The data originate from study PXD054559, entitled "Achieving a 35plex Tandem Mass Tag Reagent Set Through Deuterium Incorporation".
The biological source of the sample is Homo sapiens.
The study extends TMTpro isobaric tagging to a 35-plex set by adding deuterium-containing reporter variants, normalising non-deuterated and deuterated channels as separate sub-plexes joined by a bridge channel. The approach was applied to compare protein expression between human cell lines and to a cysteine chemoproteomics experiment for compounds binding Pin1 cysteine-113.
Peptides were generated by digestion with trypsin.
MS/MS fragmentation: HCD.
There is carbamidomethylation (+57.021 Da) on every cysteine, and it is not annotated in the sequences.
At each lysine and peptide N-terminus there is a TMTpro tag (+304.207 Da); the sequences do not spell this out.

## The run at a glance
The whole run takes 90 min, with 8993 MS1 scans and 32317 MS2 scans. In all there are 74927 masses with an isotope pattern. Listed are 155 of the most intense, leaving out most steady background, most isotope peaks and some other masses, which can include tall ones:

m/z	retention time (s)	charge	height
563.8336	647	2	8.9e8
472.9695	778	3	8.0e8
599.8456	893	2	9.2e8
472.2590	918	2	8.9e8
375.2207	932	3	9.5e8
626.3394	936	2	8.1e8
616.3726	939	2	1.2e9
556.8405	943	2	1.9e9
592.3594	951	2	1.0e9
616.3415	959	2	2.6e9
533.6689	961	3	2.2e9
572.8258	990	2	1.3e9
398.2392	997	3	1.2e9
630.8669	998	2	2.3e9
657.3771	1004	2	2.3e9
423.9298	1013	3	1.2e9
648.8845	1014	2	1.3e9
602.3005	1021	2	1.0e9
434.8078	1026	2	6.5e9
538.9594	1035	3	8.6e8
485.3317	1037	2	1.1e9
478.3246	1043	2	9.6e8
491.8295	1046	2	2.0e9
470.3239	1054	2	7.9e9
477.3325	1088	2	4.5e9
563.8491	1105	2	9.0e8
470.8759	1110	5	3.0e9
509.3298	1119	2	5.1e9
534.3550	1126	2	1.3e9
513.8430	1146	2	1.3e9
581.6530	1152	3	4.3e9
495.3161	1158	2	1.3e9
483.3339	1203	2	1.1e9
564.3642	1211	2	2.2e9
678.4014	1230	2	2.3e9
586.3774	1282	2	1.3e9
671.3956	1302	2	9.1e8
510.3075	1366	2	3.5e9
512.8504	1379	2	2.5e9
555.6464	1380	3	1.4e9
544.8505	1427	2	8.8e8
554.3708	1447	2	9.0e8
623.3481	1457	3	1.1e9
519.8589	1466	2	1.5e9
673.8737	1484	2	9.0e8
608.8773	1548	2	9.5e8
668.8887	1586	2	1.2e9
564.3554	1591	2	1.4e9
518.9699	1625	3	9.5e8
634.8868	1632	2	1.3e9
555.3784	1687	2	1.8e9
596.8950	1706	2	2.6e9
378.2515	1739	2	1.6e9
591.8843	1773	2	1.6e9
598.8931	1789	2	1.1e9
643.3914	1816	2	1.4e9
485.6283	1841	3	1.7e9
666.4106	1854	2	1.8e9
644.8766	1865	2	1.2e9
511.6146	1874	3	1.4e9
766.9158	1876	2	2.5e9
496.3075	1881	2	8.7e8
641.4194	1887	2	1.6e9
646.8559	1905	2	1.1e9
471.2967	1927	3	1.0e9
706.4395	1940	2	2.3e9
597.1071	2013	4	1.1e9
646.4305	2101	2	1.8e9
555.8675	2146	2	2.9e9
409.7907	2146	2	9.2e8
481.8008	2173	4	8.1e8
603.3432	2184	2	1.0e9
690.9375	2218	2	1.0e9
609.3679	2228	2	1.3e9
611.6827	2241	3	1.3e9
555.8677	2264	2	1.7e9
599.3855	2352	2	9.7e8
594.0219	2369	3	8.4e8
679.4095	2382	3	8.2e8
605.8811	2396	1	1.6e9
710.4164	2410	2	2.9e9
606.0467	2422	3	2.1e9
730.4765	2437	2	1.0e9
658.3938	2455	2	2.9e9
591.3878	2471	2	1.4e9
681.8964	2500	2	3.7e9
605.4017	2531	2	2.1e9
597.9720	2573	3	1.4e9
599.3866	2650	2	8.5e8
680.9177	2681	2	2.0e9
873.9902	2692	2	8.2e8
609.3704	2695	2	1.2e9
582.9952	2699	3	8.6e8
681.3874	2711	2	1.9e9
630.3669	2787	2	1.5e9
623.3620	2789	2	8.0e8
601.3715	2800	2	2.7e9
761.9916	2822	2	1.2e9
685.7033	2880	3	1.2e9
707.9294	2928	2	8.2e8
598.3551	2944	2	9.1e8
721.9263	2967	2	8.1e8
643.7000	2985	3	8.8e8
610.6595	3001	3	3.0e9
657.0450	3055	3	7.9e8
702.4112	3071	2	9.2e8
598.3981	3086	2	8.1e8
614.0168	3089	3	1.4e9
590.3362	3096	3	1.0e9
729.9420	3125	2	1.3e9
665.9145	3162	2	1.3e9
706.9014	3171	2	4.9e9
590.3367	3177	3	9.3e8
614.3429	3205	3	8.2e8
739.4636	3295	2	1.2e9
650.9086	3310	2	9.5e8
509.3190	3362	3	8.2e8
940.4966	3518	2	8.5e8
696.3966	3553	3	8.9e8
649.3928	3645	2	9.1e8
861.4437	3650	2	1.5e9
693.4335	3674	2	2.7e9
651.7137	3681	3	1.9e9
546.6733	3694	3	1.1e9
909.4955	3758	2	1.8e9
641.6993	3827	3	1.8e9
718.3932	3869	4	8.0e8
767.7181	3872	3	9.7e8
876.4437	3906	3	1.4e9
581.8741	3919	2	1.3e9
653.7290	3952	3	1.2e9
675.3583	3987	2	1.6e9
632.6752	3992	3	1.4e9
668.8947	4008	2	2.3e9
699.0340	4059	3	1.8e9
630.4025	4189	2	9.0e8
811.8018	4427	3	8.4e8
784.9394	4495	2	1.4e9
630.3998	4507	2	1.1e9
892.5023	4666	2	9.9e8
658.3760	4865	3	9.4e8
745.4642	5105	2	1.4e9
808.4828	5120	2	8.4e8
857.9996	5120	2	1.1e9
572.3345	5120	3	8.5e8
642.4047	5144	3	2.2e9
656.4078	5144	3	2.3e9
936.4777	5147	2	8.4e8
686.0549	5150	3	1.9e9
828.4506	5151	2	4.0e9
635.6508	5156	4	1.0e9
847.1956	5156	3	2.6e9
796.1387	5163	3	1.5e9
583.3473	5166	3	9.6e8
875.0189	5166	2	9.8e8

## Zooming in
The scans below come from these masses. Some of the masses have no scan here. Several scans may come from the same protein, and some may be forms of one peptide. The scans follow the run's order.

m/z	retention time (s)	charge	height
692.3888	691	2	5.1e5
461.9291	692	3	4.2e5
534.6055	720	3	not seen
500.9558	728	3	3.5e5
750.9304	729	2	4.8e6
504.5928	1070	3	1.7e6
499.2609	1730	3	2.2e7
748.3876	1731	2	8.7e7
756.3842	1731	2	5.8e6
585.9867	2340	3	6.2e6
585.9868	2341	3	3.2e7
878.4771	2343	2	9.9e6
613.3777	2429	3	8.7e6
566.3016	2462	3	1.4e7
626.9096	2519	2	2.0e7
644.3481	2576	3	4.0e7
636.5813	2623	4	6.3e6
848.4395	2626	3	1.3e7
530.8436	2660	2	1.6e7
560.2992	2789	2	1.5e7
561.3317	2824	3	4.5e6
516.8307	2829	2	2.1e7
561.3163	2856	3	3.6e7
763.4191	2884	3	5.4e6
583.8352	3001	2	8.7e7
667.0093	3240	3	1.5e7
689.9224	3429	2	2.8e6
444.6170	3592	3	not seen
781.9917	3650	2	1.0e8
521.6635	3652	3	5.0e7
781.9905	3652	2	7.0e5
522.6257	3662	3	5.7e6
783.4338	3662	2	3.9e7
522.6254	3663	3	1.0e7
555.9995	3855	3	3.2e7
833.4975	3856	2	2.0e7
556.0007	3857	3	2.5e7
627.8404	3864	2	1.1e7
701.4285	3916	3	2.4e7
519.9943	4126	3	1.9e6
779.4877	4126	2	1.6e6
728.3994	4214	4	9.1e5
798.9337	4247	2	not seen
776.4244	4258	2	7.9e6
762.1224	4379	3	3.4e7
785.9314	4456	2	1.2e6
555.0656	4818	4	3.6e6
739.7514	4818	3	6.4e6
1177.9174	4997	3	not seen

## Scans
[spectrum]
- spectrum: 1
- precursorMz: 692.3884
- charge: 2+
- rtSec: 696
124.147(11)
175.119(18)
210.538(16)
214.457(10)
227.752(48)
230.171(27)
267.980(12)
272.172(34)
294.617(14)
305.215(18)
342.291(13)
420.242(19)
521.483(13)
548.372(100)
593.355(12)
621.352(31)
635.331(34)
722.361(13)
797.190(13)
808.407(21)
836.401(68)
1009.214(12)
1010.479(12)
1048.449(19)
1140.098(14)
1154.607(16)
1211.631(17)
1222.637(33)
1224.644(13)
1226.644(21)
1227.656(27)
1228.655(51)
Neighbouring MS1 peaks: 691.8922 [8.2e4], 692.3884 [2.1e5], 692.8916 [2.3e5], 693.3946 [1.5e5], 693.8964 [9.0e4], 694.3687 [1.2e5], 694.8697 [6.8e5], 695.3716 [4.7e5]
Explained peaks: 548.372 (y2 +PK); 420.242 (b1 +D); 635.331 (b3 +SQ); 722.361 (b4 +S); 836.401 (b5 +N); 808.407 (a5); 305.215 (tag ion)
Assignment: DSQSNPK [90%]
From: Growth factor receptor-bound protein 10 (GRB10, Q13322) (or a close relative)

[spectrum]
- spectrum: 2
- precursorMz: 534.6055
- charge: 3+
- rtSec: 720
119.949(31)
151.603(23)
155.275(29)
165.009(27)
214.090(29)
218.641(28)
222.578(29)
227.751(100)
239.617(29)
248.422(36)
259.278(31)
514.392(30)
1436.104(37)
Explained peaks: -
Assignment: unidentified

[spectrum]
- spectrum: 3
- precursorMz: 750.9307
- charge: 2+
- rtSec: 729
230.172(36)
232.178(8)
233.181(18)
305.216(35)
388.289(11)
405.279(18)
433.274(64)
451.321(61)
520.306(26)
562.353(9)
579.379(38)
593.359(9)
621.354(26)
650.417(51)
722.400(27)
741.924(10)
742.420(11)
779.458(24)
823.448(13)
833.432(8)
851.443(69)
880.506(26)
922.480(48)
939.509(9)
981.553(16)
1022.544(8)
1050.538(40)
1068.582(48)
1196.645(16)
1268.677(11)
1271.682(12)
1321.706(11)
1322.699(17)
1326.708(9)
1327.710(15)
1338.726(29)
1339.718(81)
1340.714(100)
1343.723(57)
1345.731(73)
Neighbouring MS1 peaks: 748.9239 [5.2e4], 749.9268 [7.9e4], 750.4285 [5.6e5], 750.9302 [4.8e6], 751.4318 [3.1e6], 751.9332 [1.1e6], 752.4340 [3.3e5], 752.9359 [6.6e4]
Explained peaks: 451.321 (y1 +K); 579.379 (y2 +Q); 650.417 (y3 +A); 779.458 (y4 +E); 880.506 (y5 +T); 981.553 (y6 +T); 1068.582 (y7 +S); 433.274 (b1 +Q); 520.306 (b2 +S); 621.354 (b3 +T); 722.400 (b4 +T); 851.443 (b5 +E); 922.480 (b6 +A); 1050.538 (b7 +Q); 562.353 (y2-NH3); 833.432 (b5-H2O); 405.279 (a1); 593.359 (a3); 823.448 (a5); 1022.544 (a7); 741.924 (prec-H2O++); 742.420 (prec-NH3++); 305.216 (tag ion)
Assignment: QSTTEAQK [99%]
From: Nuclear mitotic apparatus protein 1 (NUMA1, Q14980)

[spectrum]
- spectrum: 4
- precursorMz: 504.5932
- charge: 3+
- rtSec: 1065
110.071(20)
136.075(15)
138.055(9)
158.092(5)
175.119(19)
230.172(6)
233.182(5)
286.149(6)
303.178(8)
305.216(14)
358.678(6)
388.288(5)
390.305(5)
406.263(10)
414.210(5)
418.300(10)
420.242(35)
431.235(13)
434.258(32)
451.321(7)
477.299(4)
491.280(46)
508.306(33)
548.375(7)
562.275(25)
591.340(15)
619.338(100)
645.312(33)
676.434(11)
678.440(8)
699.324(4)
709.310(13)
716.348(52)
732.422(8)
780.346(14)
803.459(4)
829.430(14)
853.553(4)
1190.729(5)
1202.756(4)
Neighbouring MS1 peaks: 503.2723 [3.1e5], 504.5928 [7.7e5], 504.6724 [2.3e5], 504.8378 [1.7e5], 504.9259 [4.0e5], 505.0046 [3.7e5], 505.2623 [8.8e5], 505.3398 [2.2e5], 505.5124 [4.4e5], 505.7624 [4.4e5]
Explained peaks: 175.119 (y1 +R); 303.178 (y2 +Q); 431.235 (y3 +Q); 562.275 (y4 +M); 709.310 (y5 +M[Oxidation]); 780.346 (y6 +A); 420.242 (b1 +D); 491.280 (b2 +A); 619.338 (b3 +Q); 732.422 (b4 +I); 803.459 (b5 +A); 158.092 (y1-NH3); 286.149 (y2-NH3); 414.210 (y3-NH3); 645.312 (y5-CH4SO); 716.348 (y6-CH4SO); 829.430 (y7-CH4SO); 591.340 (a3); 305.216 (tag ion)
Assignment: DAQIAM[Oxidation]MQQR [95%]
From: Nuclear mitotic apparatus protein 1 (NUMA1, Q14980)

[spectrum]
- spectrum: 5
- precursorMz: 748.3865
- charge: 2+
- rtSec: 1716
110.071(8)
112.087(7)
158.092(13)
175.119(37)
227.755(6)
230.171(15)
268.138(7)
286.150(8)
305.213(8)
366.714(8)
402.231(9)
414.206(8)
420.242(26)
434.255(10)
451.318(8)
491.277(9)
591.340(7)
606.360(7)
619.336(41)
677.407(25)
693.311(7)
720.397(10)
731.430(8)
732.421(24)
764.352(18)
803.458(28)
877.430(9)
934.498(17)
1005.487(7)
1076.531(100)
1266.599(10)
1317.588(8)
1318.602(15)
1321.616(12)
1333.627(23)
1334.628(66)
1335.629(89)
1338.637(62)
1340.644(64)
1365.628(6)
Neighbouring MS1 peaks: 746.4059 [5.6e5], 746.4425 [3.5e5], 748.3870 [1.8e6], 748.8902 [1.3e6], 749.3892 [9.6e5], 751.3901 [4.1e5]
Compared with scan 4, the neutral mass is about 16.00 Da lighter. Recurring here: that scan's b1, b2, b3, b4, b5 and y1. Shifted by that mass: scan 4's y5 to 693.311, y6 to 764.352.
Explained peaks: 175.119 (y1 +R); 693.311 (y5); 764.352 (y6 +A); 877.430 (y7 +I); 1005.487 (y8 +Q); 1076.531 (y9 +A); 420.242 (b1 +D); 491.277 (b2 +A); 619.336 (b3 +Q); 732.421 (b4 +I); 803.458 (b5 +A); 934.498 (b6 +M); 158.092 (y1-NH3); 286.150 (y2-NH3); 414.206 (y3-NH3); 591.340 (a3); 112.087 (R-NH3 immonium); 305.213 (tag ion)
Assignment: DAQIAMMQQR [99%]
From: Nuclear mitotic apparatus protein 1 (NUMA1, Q14980)

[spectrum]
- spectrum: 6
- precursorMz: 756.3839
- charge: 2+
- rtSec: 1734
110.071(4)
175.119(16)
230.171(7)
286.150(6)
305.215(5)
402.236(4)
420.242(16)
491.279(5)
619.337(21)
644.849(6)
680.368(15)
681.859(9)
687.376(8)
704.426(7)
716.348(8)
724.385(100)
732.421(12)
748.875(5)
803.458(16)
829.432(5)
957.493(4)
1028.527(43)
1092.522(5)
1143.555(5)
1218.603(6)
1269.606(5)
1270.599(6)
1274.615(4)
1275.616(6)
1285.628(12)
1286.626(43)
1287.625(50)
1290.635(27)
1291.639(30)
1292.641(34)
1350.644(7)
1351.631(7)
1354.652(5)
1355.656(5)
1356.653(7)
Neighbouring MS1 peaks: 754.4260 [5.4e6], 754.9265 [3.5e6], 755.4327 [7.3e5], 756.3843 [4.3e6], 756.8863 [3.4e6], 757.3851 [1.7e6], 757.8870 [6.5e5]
Same neutral mass as scan 4, at another charge, but 11 min later. Shared peaks include scan 4's b1, b2, b3, b4, b5 and y1.
Explained peaks: 175.119 (y1 +R); 1092.522 (y9); 420.242 (b1 +D); 491.279 (b2 +A); 619.337 (b3 +Q); 732.421 (b4 +I); 803.458 (b5 +A); 286.150 (y2-NH3); 716.348 (y6-CH4SO); 829.432 (y7-CH4SO); 957.493 (y8-CH4SO); 1028.527 (y9-CH4SO); 704.426 (a4); 724.385 (prec-CH4SO++); 305.215 (tag ion)
Assignment: DAQIAM[Oxidation]MQQR [55%] / DAQIAMM[Oxidation]QQR [45%]
The site of the modification is ambiguous.
From: Nuclear mitotic apparatus protein 1 (NUMA1, Q14980)

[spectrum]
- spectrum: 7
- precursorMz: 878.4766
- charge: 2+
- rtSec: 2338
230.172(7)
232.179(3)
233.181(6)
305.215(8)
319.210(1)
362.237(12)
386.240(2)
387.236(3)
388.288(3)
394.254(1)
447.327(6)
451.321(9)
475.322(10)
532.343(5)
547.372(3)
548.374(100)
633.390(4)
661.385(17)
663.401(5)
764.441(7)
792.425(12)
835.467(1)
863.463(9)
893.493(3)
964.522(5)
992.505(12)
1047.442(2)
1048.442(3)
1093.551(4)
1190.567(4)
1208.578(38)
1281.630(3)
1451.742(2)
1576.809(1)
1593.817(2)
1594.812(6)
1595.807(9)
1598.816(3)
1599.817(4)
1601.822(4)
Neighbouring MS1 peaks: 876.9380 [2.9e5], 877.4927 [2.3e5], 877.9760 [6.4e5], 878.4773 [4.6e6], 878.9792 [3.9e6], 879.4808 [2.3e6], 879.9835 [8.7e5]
Explained peaks: 451.321 (y1 +K); 548.374 (y2 +P); 663.401 (y3 +D); 362.237 (b1 +G); 532.343 (b3 +GI); 1093.551 (b8); 1208.578 (b9 +D); 792.425 (y4-H2O); 1190.567 (b9-H2O); 305.215 (tag ion)
Assignment: GGILDGEM[Oxidation]DPK [85%] / GIGLDGEM[Oxidation]DPK [15%]
The peaks leave doubt about the order of one residue pair.
From: CREB-regulated transcription coactivator 2 (CRTC2, Q53ET0)

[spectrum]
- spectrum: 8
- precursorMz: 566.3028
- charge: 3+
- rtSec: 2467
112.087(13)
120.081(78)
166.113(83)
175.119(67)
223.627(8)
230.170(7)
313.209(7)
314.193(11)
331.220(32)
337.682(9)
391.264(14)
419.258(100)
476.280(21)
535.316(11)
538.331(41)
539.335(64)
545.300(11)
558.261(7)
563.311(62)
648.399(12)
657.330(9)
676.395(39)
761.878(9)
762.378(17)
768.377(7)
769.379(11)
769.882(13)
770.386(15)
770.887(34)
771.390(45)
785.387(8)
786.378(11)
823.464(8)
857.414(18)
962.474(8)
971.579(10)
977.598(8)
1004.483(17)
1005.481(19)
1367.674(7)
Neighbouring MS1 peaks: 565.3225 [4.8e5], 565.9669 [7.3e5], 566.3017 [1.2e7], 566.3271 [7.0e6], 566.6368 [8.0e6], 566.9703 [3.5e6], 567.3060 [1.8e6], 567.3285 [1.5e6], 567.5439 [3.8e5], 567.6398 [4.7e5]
Explained peaks: 175.119 (y1 +R); 331.220 (y2 +R); 166.113 (y2++); 223.627 (y3++ +D); 337.682 (y5++ +VE); 476.280 (b2 +GN); 563.311 (b3 +S); 676.395 (b4 +L); 823.464 (b5 +F); 313.209 (y2-H2O); 314.193 (y2-NH3); 558.261 (y4-NH3); 657.330 (y5-NH3); 785.387 (y6-H2O); 786.378 (y6-NH3); 857.414 (y7-NH3); 1004.483 (y8-NH3); 545.300 (b3-H2O); 535.316 (a3); 648.399 (a4); 112.087 (R-NH3 immonium); 120.081 (F immonium); 1005.481 (y8-NH3 isotope)
Assignment: GNSLFAEVEDRR [99%]
From: Protein Spindly (SPDL1, Q96EA4)

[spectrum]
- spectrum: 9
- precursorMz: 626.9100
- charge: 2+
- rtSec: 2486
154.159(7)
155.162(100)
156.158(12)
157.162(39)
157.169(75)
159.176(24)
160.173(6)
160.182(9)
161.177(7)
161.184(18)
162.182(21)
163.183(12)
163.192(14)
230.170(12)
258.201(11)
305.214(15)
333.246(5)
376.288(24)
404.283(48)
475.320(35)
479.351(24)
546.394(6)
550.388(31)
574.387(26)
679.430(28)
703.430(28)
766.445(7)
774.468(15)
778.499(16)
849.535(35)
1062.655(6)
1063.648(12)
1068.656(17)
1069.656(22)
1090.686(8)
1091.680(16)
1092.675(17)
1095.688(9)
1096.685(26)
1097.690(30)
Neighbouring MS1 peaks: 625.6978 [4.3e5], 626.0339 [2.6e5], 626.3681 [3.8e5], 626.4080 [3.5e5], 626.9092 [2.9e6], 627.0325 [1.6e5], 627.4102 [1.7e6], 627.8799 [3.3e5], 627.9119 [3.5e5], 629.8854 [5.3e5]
Explained peaks: -
Assignment: no reliable match

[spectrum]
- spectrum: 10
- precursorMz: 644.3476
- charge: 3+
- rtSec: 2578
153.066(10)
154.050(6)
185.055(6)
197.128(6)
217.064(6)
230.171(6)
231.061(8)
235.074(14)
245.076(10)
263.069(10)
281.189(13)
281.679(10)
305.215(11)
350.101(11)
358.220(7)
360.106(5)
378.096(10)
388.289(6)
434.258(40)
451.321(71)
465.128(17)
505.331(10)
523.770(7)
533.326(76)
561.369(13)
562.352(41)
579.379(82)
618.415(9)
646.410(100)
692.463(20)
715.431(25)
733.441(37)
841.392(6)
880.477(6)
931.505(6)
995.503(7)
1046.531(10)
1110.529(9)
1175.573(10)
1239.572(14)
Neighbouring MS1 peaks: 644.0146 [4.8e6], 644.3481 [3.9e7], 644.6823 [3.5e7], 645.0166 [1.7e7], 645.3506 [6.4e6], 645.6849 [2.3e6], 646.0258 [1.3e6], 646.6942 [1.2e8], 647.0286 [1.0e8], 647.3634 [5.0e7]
Explained peaks: 451.321 (y1 +K); 579.379 (y2 +Q); 692.463 (y3 +I); 434.258 (b1 +E); 533.326 (b2 +V); 646.410 (b3 +L); 733.441 (b4 +S); 880.477 (b5 +M[Oxidation]); 995.503 (b6 +D); 1110.529 (b7 +D); 1239.572 (b8 +E); 561.369 (y2-H2O); 562.352 (y2-NH3); 281.679 (y2-NH3++); 715.431 (b4-H2O); 931.505 (b6-CH4SO); 1046.531 (b7-CH4SO); 1175.573 (b8-CH4SO); 505.331 (a2); 618.415 (a3); 217.064 (int. SM[Oxidation]-H2O); 231.061 (int. DD); 235.074 (int. SM[Oxidation]); 245.076 (int. DE); 263.069 (int. M[Oxidation]D); 350.101 (int. SM[Oxidation]D); 360.106 (int. DDE); 378.096 (int. M[Oxidation]DD); 465.128 (int. SM[Oxidation]DD); 305.215 (tag ion)
Assignment: EVLSM[Oxidation]DDEIQK [99%]
From: Glutamine--fructose-6-phosphate aminotransferase [isomerizing] 1 (GFPT1, Q06210)

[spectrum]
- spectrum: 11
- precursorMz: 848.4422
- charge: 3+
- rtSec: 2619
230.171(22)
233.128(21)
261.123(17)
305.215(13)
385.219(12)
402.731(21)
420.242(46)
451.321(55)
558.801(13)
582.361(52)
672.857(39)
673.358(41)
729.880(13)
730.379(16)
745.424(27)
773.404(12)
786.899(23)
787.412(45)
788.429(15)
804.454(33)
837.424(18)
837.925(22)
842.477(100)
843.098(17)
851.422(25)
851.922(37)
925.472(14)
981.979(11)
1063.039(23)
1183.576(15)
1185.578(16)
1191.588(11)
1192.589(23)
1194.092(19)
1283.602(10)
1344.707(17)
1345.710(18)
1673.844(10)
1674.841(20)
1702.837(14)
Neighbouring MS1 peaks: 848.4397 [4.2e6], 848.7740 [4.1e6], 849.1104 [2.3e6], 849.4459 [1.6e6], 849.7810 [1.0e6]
Explained peaks: 451.321 (y1 +K); 582.361 (y2 +M); 745.424 (y3 +Y); 842.477 (y4 +P); 420.242 (b1 +D); 804.454 (b4 +LRD); 402.731 (b4++); 558.801 (b7++ +PSQ); 1344.707 (b9 +ID); 672.857 (b9++); 729.880 (b10++ +N); 786.899 (b11++ +N); 851.422 (b12++ +E); 233.128 (int. PY-CO); 261.123 (int. PY); 385.219 (int. LRD); 305.215 (tag ion); 673.358 (b9++ isotope); 730.379 (b10++ isotope); 851.922 (b12++ isotope); 1345.710 (b9 isotope)
Assignment: DLRDPSQIDNNEPYMK [99%]
From: Eukaryotic translation initiation factor 3 subunit I (EIF3I, Q13347)

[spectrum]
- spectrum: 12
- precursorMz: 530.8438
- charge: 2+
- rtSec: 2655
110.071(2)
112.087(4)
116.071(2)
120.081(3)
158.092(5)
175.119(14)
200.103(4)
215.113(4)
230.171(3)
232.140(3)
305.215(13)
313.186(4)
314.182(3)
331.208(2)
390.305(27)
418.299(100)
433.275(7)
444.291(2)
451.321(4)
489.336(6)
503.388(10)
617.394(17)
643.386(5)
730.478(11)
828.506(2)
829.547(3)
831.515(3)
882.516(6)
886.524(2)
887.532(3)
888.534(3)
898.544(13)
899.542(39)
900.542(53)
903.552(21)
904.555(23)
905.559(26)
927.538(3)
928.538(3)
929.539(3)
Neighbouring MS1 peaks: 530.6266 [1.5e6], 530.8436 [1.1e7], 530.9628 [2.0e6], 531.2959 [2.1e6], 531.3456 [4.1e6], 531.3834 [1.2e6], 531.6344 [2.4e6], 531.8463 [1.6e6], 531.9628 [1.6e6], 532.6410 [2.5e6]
Explained peaks: 175.119 (y1 +R); 232.140 (y2 +G); 331.208 (y3 +V); 444.291 (y4 +L); 643.386 (y6 +AQ); 418.299 (b1 +L); 489.336 (b2 +A); 617.394 (b3 +Q); 730.478 (b4 +L); 829.547 (b5 +V); 158.092 (y1-NH3); 215.113 (y2-NH3); 314.182 (y3-NH3); 390.305 (a1); 200.103 (int. AQ); 313.186 (int. AQL); 112.087 (R-NH3 immonium); 305.215 (tag ion)
Assignment: LAQLVGR [99%]
From: Frizzled-5 (FZD5, Q13467) (or a close relative)

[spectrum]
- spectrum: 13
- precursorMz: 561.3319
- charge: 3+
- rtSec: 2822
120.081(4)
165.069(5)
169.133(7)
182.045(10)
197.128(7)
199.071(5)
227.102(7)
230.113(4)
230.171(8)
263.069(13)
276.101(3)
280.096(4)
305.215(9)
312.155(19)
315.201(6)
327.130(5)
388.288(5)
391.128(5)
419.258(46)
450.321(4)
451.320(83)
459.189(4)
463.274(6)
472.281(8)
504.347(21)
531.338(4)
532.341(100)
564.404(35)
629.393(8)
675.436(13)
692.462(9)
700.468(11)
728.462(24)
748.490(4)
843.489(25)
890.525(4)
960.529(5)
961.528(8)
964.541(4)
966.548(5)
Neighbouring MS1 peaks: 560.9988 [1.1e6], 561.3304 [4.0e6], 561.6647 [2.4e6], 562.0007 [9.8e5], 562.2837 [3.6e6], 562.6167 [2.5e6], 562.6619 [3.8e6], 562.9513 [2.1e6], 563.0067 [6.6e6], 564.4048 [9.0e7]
Explained peaks: 451.320 (y1 +K); 564.404 (y2 +L); 692.462 (y3 +Q); 419.258 (b1 +N); 532.341 (b2 +L); 629.393 (b3 +P); 728.462 (b4 +V); 843.489 (b5 +D); 675.436 (y3-NH3); 890.525 (y5-CH4SO); 504.347 (a2); 700.468 (a4); 169.133 (int. PV-CO); 197.128 (int. PV); 263.069 (int. DM[Oxidation]); 276.101 (int. M[Oxidation]Q); 312.155 (int. PVD); 391.128 (int. DM[Oxidation]Q); 459.189 (int. PVDM[Oxidation]); 305.215 (tag ion)
Assignment: NLPVDM[Oxidation]QLK [99%]
From: Protein Spindly (SPDL1, Q96EA4)

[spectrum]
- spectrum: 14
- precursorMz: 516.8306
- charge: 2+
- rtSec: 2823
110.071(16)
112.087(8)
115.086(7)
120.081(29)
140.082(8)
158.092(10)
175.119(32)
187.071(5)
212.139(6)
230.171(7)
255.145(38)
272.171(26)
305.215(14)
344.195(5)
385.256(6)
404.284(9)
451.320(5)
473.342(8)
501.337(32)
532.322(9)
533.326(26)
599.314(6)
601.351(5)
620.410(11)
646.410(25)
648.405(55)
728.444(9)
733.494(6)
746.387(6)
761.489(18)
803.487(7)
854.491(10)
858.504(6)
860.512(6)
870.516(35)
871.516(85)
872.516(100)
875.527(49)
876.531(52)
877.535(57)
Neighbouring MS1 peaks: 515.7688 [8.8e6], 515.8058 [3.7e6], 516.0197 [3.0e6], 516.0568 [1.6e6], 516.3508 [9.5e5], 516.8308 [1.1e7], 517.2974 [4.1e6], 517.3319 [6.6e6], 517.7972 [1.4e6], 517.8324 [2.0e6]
Explained peaks: -
Assignment: not identified

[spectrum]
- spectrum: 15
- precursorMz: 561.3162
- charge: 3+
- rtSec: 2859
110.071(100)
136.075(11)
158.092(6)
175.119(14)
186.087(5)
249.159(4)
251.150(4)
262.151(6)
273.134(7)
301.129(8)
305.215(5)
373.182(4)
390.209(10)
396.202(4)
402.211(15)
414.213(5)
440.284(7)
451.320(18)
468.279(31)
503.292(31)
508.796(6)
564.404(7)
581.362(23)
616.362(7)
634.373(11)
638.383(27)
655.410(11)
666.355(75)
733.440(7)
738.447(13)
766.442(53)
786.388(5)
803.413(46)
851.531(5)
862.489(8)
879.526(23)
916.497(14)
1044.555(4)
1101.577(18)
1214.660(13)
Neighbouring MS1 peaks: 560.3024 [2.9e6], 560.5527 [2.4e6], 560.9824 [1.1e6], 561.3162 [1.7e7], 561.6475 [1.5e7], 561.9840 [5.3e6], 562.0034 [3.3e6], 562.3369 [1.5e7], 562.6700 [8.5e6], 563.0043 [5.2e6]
Explained peaks: 175.119 (y1 +R); 262.151 (y2 +S); 390.209 (y3 +Q); 503.292 (y4 +L); 666.355 (y5 +Y); 803.413 (y6 +H); 402.211 (y6++); 916.497 (y7 +L); 1044.555 (y8 +Q); 1101.577 (y9 +G); 1214.660 (y10 +L); 468.279 (b1 +Y); 581.362 (b2 +L); 638.383 (b3 +G); 766.442 (b4 +Q); 879.526 (b5 +L); 508.796 (b6++ +H); 158.092 (y1-NH3); 373.182 (y3-NH3); 786.388 (y6-NH3); 862.489 (b5-NH3); 440.284 (a1); 738.447 (a4); 851.531 (a5); 186.087 (int. GQ); 251.150 (int. LH); 273.134 (int. HY-CO); 301.129 (int. HY); 414.213 (int. LHY); 110.071 (H immonium); 136.075 (Y immonium); 305.215 (tag ion)
Assignment: YLGQLHYLQSR [99%]
From: Tyrosine-protein phosphatase non-receptor type 23 (PTPN23, Q9H3S7)

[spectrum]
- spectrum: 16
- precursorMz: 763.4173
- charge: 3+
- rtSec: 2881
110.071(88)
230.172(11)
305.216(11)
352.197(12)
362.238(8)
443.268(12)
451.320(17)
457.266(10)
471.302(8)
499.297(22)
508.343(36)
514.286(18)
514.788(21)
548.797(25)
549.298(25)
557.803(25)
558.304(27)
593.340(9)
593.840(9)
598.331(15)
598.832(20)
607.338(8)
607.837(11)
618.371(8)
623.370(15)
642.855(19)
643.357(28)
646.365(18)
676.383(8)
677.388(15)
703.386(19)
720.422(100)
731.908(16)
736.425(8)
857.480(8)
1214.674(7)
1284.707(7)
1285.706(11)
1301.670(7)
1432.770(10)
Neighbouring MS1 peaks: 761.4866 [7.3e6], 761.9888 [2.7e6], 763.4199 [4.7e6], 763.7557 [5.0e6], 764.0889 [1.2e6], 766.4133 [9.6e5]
Explained peaks: 451.320 (y1 +K); 508.343 (y2 +G); 623.370 (y3 +D); 720.422 (y4 +P); 857.480 (y5 +H); 362.238 (b1 +G); 499.297 (b2 +H); 646.365 (b3 +F); 703.386 (b4 +G); 352.197 (b4++); 457.266 (b6++ +PI); 514.286 (b7++ +N); 557.803 (b8++ +S); 607.338 (b9++ +V); 1284.707 (b10 +A); 642.855 (b10++); 548.797 (b8-H2O++); 598.331 (b9-H2O++); 471.302 (a2); 618.371 (a3); 110.071 (H immonium); 305.216 (tag ion); 514.788 (b7++ isotope); 549.298 (b8-H2O++ isotope); 558.304 (b8++ isotope); 598.832 (b9-H2O++ isotope); 607.837 (b9++ isotope); 643.357 (b10++ isotope)
Assignment: GHFGPINSVAFHPDGK [99%]
From: Eukaryotic translation initiation factor 3 subunit I (EIF3I, Q13347)

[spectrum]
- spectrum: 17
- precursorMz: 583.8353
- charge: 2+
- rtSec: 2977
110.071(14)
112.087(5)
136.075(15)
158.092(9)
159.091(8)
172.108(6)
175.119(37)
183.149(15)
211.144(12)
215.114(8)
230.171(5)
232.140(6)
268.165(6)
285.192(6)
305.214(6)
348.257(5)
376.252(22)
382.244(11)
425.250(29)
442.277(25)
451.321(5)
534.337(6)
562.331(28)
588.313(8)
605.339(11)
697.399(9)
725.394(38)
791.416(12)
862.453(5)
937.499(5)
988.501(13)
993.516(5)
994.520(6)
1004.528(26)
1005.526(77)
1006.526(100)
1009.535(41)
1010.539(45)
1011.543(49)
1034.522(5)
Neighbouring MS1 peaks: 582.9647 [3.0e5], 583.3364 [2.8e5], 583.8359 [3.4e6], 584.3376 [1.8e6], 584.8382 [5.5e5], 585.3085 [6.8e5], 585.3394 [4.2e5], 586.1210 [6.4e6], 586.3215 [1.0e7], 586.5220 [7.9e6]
Explained peaks: 175.119 (y1 +R); 232.140 (y2 +G); 442.277 (y4 +PL); 605.339 (y5 +Y); 791.416 (y6 +W); 376.252 (b1 +A); 562.331 (b2 +W); 725.394 (b3 +Y); 158.092 (y1-NH3); 215.114 (y2-NH3); 425.250 (y4-NH3); 588.313 (y5-NH3); 348.257 (a1); 534.337 (a2); 697.399 (a3); 268.165 (int. PLG); 112.087 (R-NH3 immonium); 136.075 (Y immonium); 159.091 (W immonium); 305.214 (tag ion)
Assignment: AWYPLGR [99%]
From: Dolichyl-diphosphooligosaccharide--protein glycosyltransferase subunit STT3A (STT3A, P46977) (or a close relative)

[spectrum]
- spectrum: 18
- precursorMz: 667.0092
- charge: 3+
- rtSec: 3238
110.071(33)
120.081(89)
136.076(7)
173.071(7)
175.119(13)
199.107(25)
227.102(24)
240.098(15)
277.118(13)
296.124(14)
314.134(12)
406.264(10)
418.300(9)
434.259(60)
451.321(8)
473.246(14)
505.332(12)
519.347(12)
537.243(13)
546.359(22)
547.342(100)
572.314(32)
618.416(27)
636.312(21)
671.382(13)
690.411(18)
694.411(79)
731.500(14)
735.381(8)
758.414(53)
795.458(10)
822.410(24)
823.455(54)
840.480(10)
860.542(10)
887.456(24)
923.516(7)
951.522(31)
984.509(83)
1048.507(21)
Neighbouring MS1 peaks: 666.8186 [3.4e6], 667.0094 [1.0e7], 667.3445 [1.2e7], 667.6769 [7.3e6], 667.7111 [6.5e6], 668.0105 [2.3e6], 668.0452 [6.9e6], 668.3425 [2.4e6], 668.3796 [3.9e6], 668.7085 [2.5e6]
Explained peaks: 175.119 (y1 +R); 537.243 (y4 +NTM[Oxidation]); 636.312 (y5 +V); 735.381 (y6 +V); 822.410 (y7 +S); 1048.507 (y9 +PE); 434.259 (b1 +E); 547.342 (b2 +I); 694.411 (b3 +F); 823.455 (b4 +E); 951.522 (b5 +Q); 473.246 (y4-CH4SO); 572.314 (y5-CH4SO); 671.382 (y6-CH4SO); 758.414 (y7-CH4SO); 887.456 (y8-CH4SO); 984.509 (y9-CH4SO); 406.264 (a1); 519.347 (a2); 795.458 (a4); 923.516 (a5); 199.107 (int. PE-CO); 227.102 (int. PE); 277.118 (int. FE); 296.124 (int. PES-H2O); 314.134 (int. PES); 120.081 (F immonium)
Assignment: EIFEQPESVVNTM[Oxidation]R [99%]
From: Glutamine--fructose-6-phosphate aminotransferase [isomerizing] 1 (GFPT1, Q06210)

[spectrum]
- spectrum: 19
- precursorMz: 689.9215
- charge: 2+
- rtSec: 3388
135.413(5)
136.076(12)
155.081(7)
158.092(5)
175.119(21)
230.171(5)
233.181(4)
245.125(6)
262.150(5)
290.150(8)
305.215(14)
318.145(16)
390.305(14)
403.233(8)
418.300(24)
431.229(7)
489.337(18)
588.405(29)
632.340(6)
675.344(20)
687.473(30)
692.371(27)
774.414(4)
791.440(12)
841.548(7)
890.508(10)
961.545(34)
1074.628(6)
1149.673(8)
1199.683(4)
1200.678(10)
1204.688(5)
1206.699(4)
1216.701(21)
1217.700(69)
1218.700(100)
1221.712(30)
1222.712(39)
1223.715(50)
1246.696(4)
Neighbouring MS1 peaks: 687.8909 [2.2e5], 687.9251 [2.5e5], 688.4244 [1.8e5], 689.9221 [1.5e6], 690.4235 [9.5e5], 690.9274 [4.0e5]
Explained peaks: 175.119 (y1 +R); 262.150 (y2 +S); 692.371 (y6); 791.440 (y7 +V); 890.508 (y8 +V); 961.545 (y9 +A); 418.300 (b1 +I); 489.337 (b2 +A); 588.405 (b3 +V); 687.473 (b4 +V); 841.548 (b6 +PG); 158.092 (y1-NH3); 245.125 (y2-NH3); 675.344 (y6-NH3); 774.414 (y7-NH3); 390.305 (a1); 318.145 (int. PGY); 431.229 (int. PGYI); 136.076 (Y immonium); 305.215 (tag ion)
Assignment: IAVVPGYISR [99%]
From: Dolichyl-diphosphooligosaccharide--protein glycosyltransferase subunit STT3A (STT3A, P46977)

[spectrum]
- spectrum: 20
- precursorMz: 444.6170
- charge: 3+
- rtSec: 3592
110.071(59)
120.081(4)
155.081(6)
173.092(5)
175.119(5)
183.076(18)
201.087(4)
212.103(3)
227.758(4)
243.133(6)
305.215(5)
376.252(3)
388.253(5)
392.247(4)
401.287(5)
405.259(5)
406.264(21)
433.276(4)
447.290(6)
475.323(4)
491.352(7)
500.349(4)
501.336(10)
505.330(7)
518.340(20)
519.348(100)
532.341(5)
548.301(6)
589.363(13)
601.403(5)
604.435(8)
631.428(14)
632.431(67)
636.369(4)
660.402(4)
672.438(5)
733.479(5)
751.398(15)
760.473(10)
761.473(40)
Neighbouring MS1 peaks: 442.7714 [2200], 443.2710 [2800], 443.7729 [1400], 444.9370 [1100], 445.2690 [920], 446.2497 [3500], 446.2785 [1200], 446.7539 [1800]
Explained peaks: 175.119 (y1 +R); 401.287 (y3 +LL); 500.349 (y4 +V); 601.403 (y5 +T); 672.438 (y6 +A); 376.252 (b1 +A); 447.290 (b2 +A); 589.363 (b4 +AA); 660.402 (b5 +A); 305.215 (tag ion)
Assignment: AAAAAATVLLR [90%]
From: Thiamine transporter 1 (SLC19A2, O60779)

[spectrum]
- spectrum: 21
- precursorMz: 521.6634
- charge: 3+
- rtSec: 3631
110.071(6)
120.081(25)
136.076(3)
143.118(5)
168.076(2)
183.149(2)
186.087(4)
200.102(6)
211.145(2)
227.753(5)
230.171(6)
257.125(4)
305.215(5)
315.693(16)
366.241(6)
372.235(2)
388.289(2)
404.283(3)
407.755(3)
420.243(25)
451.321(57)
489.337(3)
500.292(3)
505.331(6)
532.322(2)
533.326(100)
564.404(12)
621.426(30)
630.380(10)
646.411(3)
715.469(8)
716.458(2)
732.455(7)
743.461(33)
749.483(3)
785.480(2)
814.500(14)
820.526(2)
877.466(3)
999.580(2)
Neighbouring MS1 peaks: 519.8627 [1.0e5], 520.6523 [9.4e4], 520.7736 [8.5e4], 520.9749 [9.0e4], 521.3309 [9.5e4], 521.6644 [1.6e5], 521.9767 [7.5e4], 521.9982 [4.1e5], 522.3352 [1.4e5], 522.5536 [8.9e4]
Explained peaks: 451.321 (y1 +K); 564.404 (y2 +I); 621.426 (y3 +G); 749.483 (y4 +Q); 820.526 (y5 +A); 420.243 (b1 +D); 533.326 (b2 +L); 630.380 (b3 +P); 743.461 (b4 +L); 814.500 (b5 +A); 999.580 (b7 +QG); 732.455 (y4-NH3); 505.331 (a2); 715.469 (a4); 183.149 (int. LP-CO); 186.087 (int. QG); 200.102 (int. AQ); 211.145 (int. LP); 257.125 (int. AQG); 305.215 (tag ion)
Assignment: DLPLAQGIK [99%]
From: Alpha-aminoadipic semialdehyde dehydrogenase (ALDH7A1, P49419)

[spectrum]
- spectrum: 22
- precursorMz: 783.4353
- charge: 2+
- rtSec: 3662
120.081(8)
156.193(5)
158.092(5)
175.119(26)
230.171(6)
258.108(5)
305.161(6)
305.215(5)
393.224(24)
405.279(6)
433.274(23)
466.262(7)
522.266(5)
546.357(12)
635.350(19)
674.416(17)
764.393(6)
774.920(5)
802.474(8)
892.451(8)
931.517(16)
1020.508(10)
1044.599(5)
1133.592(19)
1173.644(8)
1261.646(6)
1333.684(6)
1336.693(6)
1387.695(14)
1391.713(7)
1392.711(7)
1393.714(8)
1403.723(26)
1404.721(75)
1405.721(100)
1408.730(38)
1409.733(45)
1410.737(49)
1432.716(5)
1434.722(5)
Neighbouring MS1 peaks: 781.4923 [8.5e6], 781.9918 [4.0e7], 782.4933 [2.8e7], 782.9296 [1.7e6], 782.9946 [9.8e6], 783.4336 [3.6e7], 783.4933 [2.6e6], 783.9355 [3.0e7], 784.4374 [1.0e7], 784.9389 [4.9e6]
Explained peaks: 175.119 (y1 +R); 393.224 (y3 +AF); 522.266 (y4 +E); 635.350 (y5 +L); 764.393 (y6 +E); 892.451 (y7 +Q); 1020.508 (y8 +Q); 1133.592 (y9 +L); 433.274 (b1 +Q); 546.357 (b2 +L); 674.416 (b3 +Q); 802.474 (b4 +Q); 931.517 (b5 +E); 1044.599 (b6 +L); 1173.644 (b7 +E); 158.092 (y1-NH3); 305.161 (y2-NH3); 405.279 (a1); 774.920 (prec-NH3++); 120.081 (F immonium); 305.215 (tag ion)
Assignment: QLQQELEAFR [99%]
From: Tyrosine-protein phosphatase non-receptor type 23 (PTPN23, Q9H3S7)

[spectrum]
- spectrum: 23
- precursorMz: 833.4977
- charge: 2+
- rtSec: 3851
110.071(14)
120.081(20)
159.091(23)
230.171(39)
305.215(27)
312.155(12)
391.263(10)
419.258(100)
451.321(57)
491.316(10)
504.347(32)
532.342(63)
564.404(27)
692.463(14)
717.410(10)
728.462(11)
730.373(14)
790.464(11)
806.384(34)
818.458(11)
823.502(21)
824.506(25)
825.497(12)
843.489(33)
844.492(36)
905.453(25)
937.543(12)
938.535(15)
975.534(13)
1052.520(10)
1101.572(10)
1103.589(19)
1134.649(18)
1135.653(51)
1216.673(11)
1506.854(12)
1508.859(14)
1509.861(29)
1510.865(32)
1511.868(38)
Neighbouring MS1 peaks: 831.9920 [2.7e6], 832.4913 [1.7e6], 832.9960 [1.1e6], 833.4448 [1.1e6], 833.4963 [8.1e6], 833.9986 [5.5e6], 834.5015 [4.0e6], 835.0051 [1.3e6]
Compared with scan 13, this peptide measures about 15.99 Da lighter. Recurring here: scan 13's b1, b2, b4, b5, y1, y2 and y3.
Explained peaks: 451.321 (y1 +K); 564.404 (y2 +L); 692.463 (y3 +Q); 823.502 (y4 +M); 938.535 (y5 +D); 1134.649 (y7 +PV); 419.258 (b1 +N); 532.342 (b2 +L); 728.462 (b4 +PV); 843.489 (b5 +D); 391.263 (a1); 504.347 (a2); 312.155 (int. PVD); 305.215 (tag ion); 844.492 (b5 isotope)
Assignment: NLPVDMQLK [99%]
From: Protein Spindly (SPDL1, Q96EA4)

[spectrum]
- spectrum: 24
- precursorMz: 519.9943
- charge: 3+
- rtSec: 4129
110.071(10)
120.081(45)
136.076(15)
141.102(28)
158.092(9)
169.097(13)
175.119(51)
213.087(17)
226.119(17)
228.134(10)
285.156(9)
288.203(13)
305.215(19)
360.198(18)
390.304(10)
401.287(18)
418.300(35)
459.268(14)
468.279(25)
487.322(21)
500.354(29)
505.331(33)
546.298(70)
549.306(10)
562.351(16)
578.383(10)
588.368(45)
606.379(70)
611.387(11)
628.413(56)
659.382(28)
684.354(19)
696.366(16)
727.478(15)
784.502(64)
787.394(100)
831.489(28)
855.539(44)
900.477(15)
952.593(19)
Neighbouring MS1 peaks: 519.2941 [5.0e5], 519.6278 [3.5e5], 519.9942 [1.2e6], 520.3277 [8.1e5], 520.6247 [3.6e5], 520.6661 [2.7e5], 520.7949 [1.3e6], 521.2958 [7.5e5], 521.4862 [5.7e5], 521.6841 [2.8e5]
Explained peaks: 175.119 (y1 +R); 288.203 (y2 +L); 401.287 (y3 +I); 500.354 (y4 +V); 628.413 (y5 +Q); 727.478 (y6 +V); 784.502 (y7 +G); 855.539 (y8 +A); 952.593 (y9 +P); 418.300 (b1 +L); 505.331 (b2 +S); 606.379 (b3 +T); 831.489 (b6 +PAG); 158.092 (y1-NH3); 611.387 (y5-NH3); 487.322 (b2-H2O); 588.368 (b3-H2O); 390.304 (a1); 578.383 (a3); 141.102 (int. PA-CO); 169.097 (int. PA); 226.119 (int. PAG); 228.134 (int. VQ); 285.156 (int. GVQ); 305.215 (tag ion)
Assignment: LSTPAGVQVILR [99%]
From: Large ribosomal subunit protein bL34m (MRPL34, Q9BQ48)
Another precursor seems to contribute: YFGDIISVGQR/3 at m/z 520.29, with 360.198 (y3); 459.268 (y4); 546.298 (y5); 659.382 (y6); 787.394 (b4); 900.477 (b5)

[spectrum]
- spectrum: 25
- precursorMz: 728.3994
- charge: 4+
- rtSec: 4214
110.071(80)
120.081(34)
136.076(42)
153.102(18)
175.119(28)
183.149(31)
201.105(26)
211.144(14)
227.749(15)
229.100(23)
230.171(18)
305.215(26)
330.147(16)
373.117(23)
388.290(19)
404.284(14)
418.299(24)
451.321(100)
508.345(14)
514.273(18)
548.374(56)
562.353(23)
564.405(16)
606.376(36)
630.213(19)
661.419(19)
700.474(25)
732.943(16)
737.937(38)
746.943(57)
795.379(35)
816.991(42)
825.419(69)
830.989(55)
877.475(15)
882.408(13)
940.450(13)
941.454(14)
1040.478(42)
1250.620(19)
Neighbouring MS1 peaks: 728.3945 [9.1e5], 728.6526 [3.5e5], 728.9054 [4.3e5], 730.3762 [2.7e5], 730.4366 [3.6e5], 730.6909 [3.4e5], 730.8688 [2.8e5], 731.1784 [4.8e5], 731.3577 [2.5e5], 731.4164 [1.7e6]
Explained peaks: 175.119 (y1 +R); 795.379 (y6); 882.408 (y7 +S); 1040.478 (y9 +GT); 1250.620 (y11 +PL); 562.353 (b3 +GSL); 661.419 (b4 +V); 606.376 (b9++); 746.943 (b12++ +PPS); 830.989 (b14++ +PA); 737.937 (b12-H2O++); 136.076 (Y immonium); 305.215 (tag ion)
Assignment: GSLVPTRPVPPSPAPLGTSPYSWSR [90%]
From: ATP-dependent DNA helicase DDX31 (DDX31, Q9H8H2)

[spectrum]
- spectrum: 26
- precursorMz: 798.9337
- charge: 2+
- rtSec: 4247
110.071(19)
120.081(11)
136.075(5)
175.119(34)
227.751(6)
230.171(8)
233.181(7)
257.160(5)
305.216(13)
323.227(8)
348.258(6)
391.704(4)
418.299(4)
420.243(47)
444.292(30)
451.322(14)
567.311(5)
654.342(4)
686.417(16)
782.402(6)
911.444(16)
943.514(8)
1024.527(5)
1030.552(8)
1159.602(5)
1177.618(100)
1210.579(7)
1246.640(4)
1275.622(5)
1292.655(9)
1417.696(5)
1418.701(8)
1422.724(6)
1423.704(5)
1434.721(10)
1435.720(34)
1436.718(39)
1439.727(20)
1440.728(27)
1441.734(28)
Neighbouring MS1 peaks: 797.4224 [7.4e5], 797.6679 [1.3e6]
Explained peaks: 175.119 (y1 +R); 444.292 (y4 +GLV); 686.417 (y6 +LE); 943.514 (y9 +GAE); 1030.552 (y10 +S); 1177.618 (y11 +F); 420.243 (b1 +N[Deamidated]); 567.311 (b2 +F); 654.342 (b3 +S); 782.402 (b5 +GA); 911.444 (b6 +E); 1024.527 (b7 +L); 1210.579 (b9 +EG); 1422.724 (b11 +LV); 257.160 (y2-NH3); 1159.602 (y11-H2O); 120.081 (F immonium); 305.216 (tag ion)
Assignment: N[Deamidated]FSGAELEGLVR [99%]
From: Vesicle-fusing ATPase (NSF, P46459)

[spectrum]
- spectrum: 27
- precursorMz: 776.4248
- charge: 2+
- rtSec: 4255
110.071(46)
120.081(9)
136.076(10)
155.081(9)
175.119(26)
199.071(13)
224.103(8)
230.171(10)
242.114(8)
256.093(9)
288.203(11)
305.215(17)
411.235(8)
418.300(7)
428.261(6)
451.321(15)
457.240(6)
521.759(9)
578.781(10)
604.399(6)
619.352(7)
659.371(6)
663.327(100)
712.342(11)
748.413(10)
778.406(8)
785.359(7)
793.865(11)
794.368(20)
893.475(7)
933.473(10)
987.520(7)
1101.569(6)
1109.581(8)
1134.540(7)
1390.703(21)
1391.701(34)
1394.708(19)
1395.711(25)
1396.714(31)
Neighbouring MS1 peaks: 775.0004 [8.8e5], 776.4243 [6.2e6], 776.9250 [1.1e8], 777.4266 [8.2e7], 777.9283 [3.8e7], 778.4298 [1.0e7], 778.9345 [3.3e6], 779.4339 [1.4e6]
Explained peaks: 175.119 (y1 +R); 288.203 (y2 +L); 659.371 (y5 +LEE); 1134.540 (y9); 418.300 (b1 +I); 893.475 (b5); 305.215 (tag ion)
Assignment: ISMQELEELR [90%]
From: Gamma-tubulin complex component 2 (TUBGCP2, Q9BSJ2)

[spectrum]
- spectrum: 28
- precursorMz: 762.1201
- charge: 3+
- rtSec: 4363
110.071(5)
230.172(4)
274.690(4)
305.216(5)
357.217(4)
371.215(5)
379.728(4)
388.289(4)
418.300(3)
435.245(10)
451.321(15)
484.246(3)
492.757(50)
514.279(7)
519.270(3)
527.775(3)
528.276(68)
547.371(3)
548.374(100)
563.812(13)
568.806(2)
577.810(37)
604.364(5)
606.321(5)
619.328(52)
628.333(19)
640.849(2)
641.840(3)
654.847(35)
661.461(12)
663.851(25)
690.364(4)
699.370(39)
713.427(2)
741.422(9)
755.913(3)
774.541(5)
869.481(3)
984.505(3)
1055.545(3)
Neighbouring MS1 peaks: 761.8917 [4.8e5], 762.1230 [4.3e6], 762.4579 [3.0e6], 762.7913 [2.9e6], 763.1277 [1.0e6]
Explained peaks: 451.321 (y1 +K); 548.374 (y2 +P); 274.690 (y2++); 661.461 (y3 +I); 774.541 (y4 +L); 418.300 (b1 +I); 604.364 (b3 +EG); 741.422 (b4 +H); 371.215 (b4++); 869.481 (b5 +Q); 435.245 (b5++); 984.505 (b6 +D); 492.757 (b6++); 1055.545 (b7 +A); 528.276 (b7++); 577.810 (b8++ +V); 628.333 (b9++ +T); 663.851 (b10++ +A); 699.370 (b11++ +A); 755.913 (b12++ +L); 484.246 (b6-NH3++); 519.270 (b7-H2O++); 568.806 (b8-H2O++); 619.328 (b9-H2O++); 654.847 (b10-H2O++); 690.364 (b11-H2O++); 713.427 (a4); 110.071 (H immonium); 305.216 (tag ion)
Assignment: IEGHQDAVTAALLIPK [99%]
From: WD repeat and FYVE domain-containing protein 1 (WDFY1, Q8IWB7)

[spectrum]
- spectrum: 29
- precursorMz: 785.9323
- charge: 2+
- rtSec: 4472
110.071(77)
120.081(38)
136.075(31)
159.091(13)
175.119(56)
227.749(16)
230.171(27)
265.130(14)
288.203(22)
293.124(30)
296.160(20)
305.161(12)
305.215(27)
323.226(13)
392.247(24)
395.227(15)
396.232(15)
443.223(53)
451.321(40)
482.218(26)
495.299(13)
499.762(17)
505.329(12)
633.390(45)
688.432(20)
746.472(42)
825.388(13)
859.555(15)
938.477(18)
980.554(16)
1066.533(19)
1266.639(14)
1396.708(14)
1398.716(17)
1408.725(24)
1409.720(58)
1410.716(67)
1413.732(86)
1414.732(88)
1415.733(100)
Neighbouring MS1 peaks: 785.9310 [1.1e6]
Explained peaks: 175.119 (y1 +R); 482.218 (y3 +CF); 825.388 (y6 +ITE); 938.477 (y7 +L); 1066.533 (y8 +Q); 392.247 (b1 +S); 505.329 (b2 +L); 633.390 (b3 +Q); 746.472 (b4 +L); 859.555 (b5 +I); 305.161 (y2-NH3); 120.081 (F immonium); 305.215 (tag ion)
Assignment: SLQLITECFR [99%]
From: Ataxin-10 (ATXN10, Q9UBB4)

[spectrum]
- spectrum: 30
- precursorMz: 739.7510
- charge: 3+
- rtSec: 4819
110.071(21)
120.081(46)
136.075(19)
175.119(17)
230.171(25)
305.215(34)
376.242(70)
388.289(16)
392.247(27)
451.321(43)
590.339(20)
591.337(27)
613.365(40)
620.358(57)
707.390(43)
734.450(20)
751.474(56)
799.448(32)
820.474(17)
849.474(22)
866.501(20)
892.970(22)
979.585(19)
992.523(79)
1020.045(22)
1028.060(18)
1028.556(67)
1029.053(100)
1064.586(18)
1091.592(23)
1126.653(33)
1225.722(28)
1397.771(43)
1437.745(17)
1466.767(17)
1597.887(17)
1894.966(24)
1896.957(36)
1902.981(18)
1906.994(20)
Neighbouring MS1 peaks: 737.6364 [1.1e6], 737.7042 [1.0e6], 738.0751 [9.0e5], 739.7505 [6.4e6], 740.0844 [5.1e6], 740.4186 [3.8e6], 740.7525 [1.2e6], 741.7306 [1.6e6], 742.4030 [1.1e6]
Explained peaks: 451.321 (y1 +K); 751.474 (y4 +SGR); 376.242 (y4++); 866.501 (y5 +D); 979.585 (y6 +L); 1126.653 (y7 +F); 1225.722 (y8 +V); 613.365 (y8++); 1397.771 (y10 +GD); 1597.887 (y12 +SL); 799.448 (y12++); 392.247 (b1 +S); 620.358 (b3 +LD); 707.390 (b4 +S); 820.474 (b5 +L); 992.523 (b7 +GD); 1091.592 (b8 +V); 1466.767 (b11 +FLD); 734.450 (y4-NH3); 849.474 (y5-NH3); 120.081 (F immonium); 305.215 (tag ion)
Assignment: SLDSLGDVFLDSGRK [99%]
From: Nuclear mitotic apparatus protein 1 (NUMA1, Q14980)

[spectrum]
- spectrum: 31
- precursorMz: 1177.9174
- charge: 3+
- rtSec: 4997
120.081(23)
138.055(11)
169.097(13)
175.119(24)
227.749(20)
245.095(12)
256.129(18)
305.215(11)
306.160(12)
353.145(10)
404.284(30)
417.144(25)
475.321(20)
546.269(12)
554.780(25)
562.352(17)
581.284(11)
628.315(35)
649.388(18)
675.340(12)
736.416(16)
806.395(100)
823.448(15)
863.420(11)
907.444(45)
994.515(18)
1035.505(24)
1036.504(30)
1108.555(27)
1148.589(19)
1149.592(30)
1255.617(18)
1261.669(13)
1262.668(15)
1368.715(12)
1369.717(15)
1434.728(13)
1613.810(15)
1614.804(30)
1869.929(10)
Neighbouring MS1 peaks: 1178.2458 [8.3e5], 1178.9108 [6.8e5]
Explained peaks: 175.119 (y1 +R); 306.160 (y2 +M); 581.284 (y4 +FQ); 806.395 (y6 +PQ); 907.444 (y7 +T); 1035.505 (y8 +Q); 1148.589 (y9 +L); 1261.669 (y10 +I); 404.284 (b1 +V); 475.321 (b2 +A); 562.352 (b3 +S); 649.388 (b4 +S); 736.416 (b5 +S); 823.448 (b6 +S); 994.515 (b8 +GN); 1108.555 (b9 +N); 1255.617 (b10 +F); 1368.715 (b11 +L); 1613.810 (y14-CH4SO); 169.097 (int. PA); 245.095 (int. PM[Oxidation]); 256.129 (int. SPA); 417.144 (int. PM[Oxidation]GD); 120.081 (F immonium); 305.215 (tag ion); 1036.504 (y8 isotope); 1262.668 (y10 isotope); 1369.717 (b11 isotope); 1614.804 (y14-CH4SO isotope)
Assignment: VASSSSGNNFLSGSPASPM[Oxidation]GDILQTPQFQMR [90%]
From: Nuclear mitotic apparatus protein 1 (NUMA1, Q14980)

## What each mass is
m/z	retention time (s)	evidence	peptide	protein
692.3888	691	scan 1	DSQSNPK	GRB10 (or a close relative)
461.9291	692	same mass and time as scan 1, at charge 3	DSQSNPK	GRB10 (or a close relative)
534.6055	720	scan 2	unassigned	-
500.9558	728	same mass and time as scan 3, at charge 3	QSTTEAQK	NUMA1
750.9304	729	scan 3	QSTTEAQK	NUMA1
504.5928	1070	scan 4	DAQIAM[Oxidation]MQQR	NUMA1
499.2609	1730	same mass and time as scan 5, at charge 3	DAQIAMMQQR	NUMA1
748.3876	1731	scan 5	DAQIAMMQQR	NUMA1
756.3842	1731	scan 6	DAQIAM[Oxidation]MQQR (site uncertain)	NUMA1
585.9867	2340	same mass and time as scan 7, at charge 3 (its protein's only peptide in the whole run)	GGILDGEM[Oxidation]DPK	CRTC2 (rests on one peptide)
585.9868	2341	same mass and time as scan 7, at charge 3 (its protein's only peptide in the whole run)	GGILDGEM[Oxidation]DPK	CRTC2 (rests on one peptide)
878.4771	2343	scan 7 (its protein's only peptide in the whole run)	GGILDGEM[Oxidation]DPK	CRTC2 (rests on one peptide)
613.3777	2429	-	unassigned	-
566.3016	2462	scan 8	GNSLFAEVEDRR	SPDL1
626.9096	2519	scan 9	unassigned	-
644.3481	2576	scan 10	EVLSM[Oxidation]DDEIQK	GFPT1
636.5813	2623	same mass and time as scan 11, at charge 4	DLRDPSQIDNNEPYMK	EIF3I
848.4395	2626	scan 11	DLRDPSQIDNNEPYMK	EIF3I
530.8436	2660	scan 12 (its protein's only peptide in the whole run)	LAQLVGR	FZD5 (or a close relative) (rests on one peptide)
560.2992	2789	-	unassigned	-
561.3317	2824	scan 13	NLPVDM[Oxidation]QLK	SPDL1
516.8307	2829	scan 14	unassigned	-
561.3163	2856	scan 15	YLGQLHYLQSR	PTPN23
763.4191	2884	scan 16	GHFGPINSVAFHPDGK	EIF3I
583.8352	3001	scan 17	AWYPLGR	STT3A (or a close relative)
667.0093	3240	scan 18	EIFEQPESVVNTM[Oxidation]R	GFPT1
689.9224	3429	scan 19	IAVVPGYISR	STT3A
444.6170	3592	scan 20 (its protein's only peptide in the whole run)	AAAAAATVLLR	SLC19A2 (rests on one peptide)
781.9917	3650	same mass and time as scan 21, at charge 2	DLPLAQGIK	ALDH7A1
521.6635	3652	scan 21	DLPLAQGIK	ALDH7A1
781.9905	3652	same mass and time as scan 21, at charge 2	DLPLAQGIK	ALDH7A1
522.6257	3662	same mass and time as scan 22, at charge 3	QLQQELEAFR	PTPN23
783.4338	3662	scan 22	QLQQELEAFR	PTPN23
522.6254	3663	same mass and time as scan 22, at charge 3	QLQQELEAFR	PTPN23
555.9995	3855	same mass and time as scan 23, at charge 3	NLPVDMQLK	SPDL1
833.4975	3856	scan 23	NLPVDMQLK	SPDL1
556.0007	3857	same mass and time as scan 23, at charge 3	NLPVDMQLK	SPDL1
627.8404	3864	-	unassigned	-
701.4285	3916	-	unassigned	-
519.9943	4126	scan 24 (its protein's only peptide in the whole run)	LSTPAGVQVILR	MRPL34 (rests on one peptide)
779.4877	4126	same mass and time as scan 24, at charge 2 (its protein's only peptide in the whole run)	LSTPAGVQVILR	MRPL34 (rests on one peptide)
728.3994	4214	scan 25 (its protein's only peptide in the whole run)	GSLVPTRPVPPSPAPLGTSPYSWSR	DDX31 (rests on one peptide)
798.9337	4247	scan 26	N[Deamidated]FSGAELEGLVR	NSF
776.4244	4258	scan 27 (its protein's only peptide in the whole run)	ISMQELEELR	TUBGCP2 (rests on one peptide)
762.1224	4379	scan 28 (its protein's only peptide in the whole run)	IEGHQDAVTAALLIPK	WDFY1 (rests on one peptide)
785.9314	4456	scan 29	SLQLITECFR	ATXN10
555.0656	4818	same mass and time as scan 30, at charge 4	SLDSLGDVFLDSGRK	NUMA1
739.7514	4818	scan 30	SLDSLGDVFLDSGRK	NUMA1
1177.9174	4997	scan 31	VASSSSGNNFLSGSPASPM[Oxidation]GDILQTPQFQMR	NUMA1

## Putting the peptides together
- Scans 3, 4, 5, 6, 30 and 31: 4 peptides of Nuclear mitotic apparatus protein 1 (NUMA1, Q14980). These scans cover residues 187-217, 248-257, 1789-1803 and 2025-2032 of its 2115 residues.
- Scans 8, 13 and 23: 2 peptides of Protein Spindly (SPDL1, Q96EA4). These scans cover residues 254-265 and 519-527 of its 605 residues.
- Scans 10 and 18: 2 peptides of Glutamine--fructose-6-phosphate aminotransferase [isomerizing] 1 (GFPT1, Q06210). These scans cover residues 346-359 and 537-547 of its 699 residues.
- Scans 11 and 16: 2 peptides of Eukaryotic translation initiation factor 3 subunit I (EIF3I, Q13347). These scans cover residues 126-141 and 283-298 of its 325 residues.
- Scans 15 and 22: 2 peptides of Tyrosine-protein phosphatase non-receptor type 23 (PTPN23, Q9H3S7). These scans cover residues 71-81 and 1173-1182 of its 1636 residues.
- Scans 17 and 19: 2 peptides of Dolichyl-diphosphooligosaccharide--protein glycosyltransferase subunit STT3A (STT3A, P46977). These scans cover residues 76-82 and 151-160 of its 705 residues. 1 of the peptides could also come from a close relative.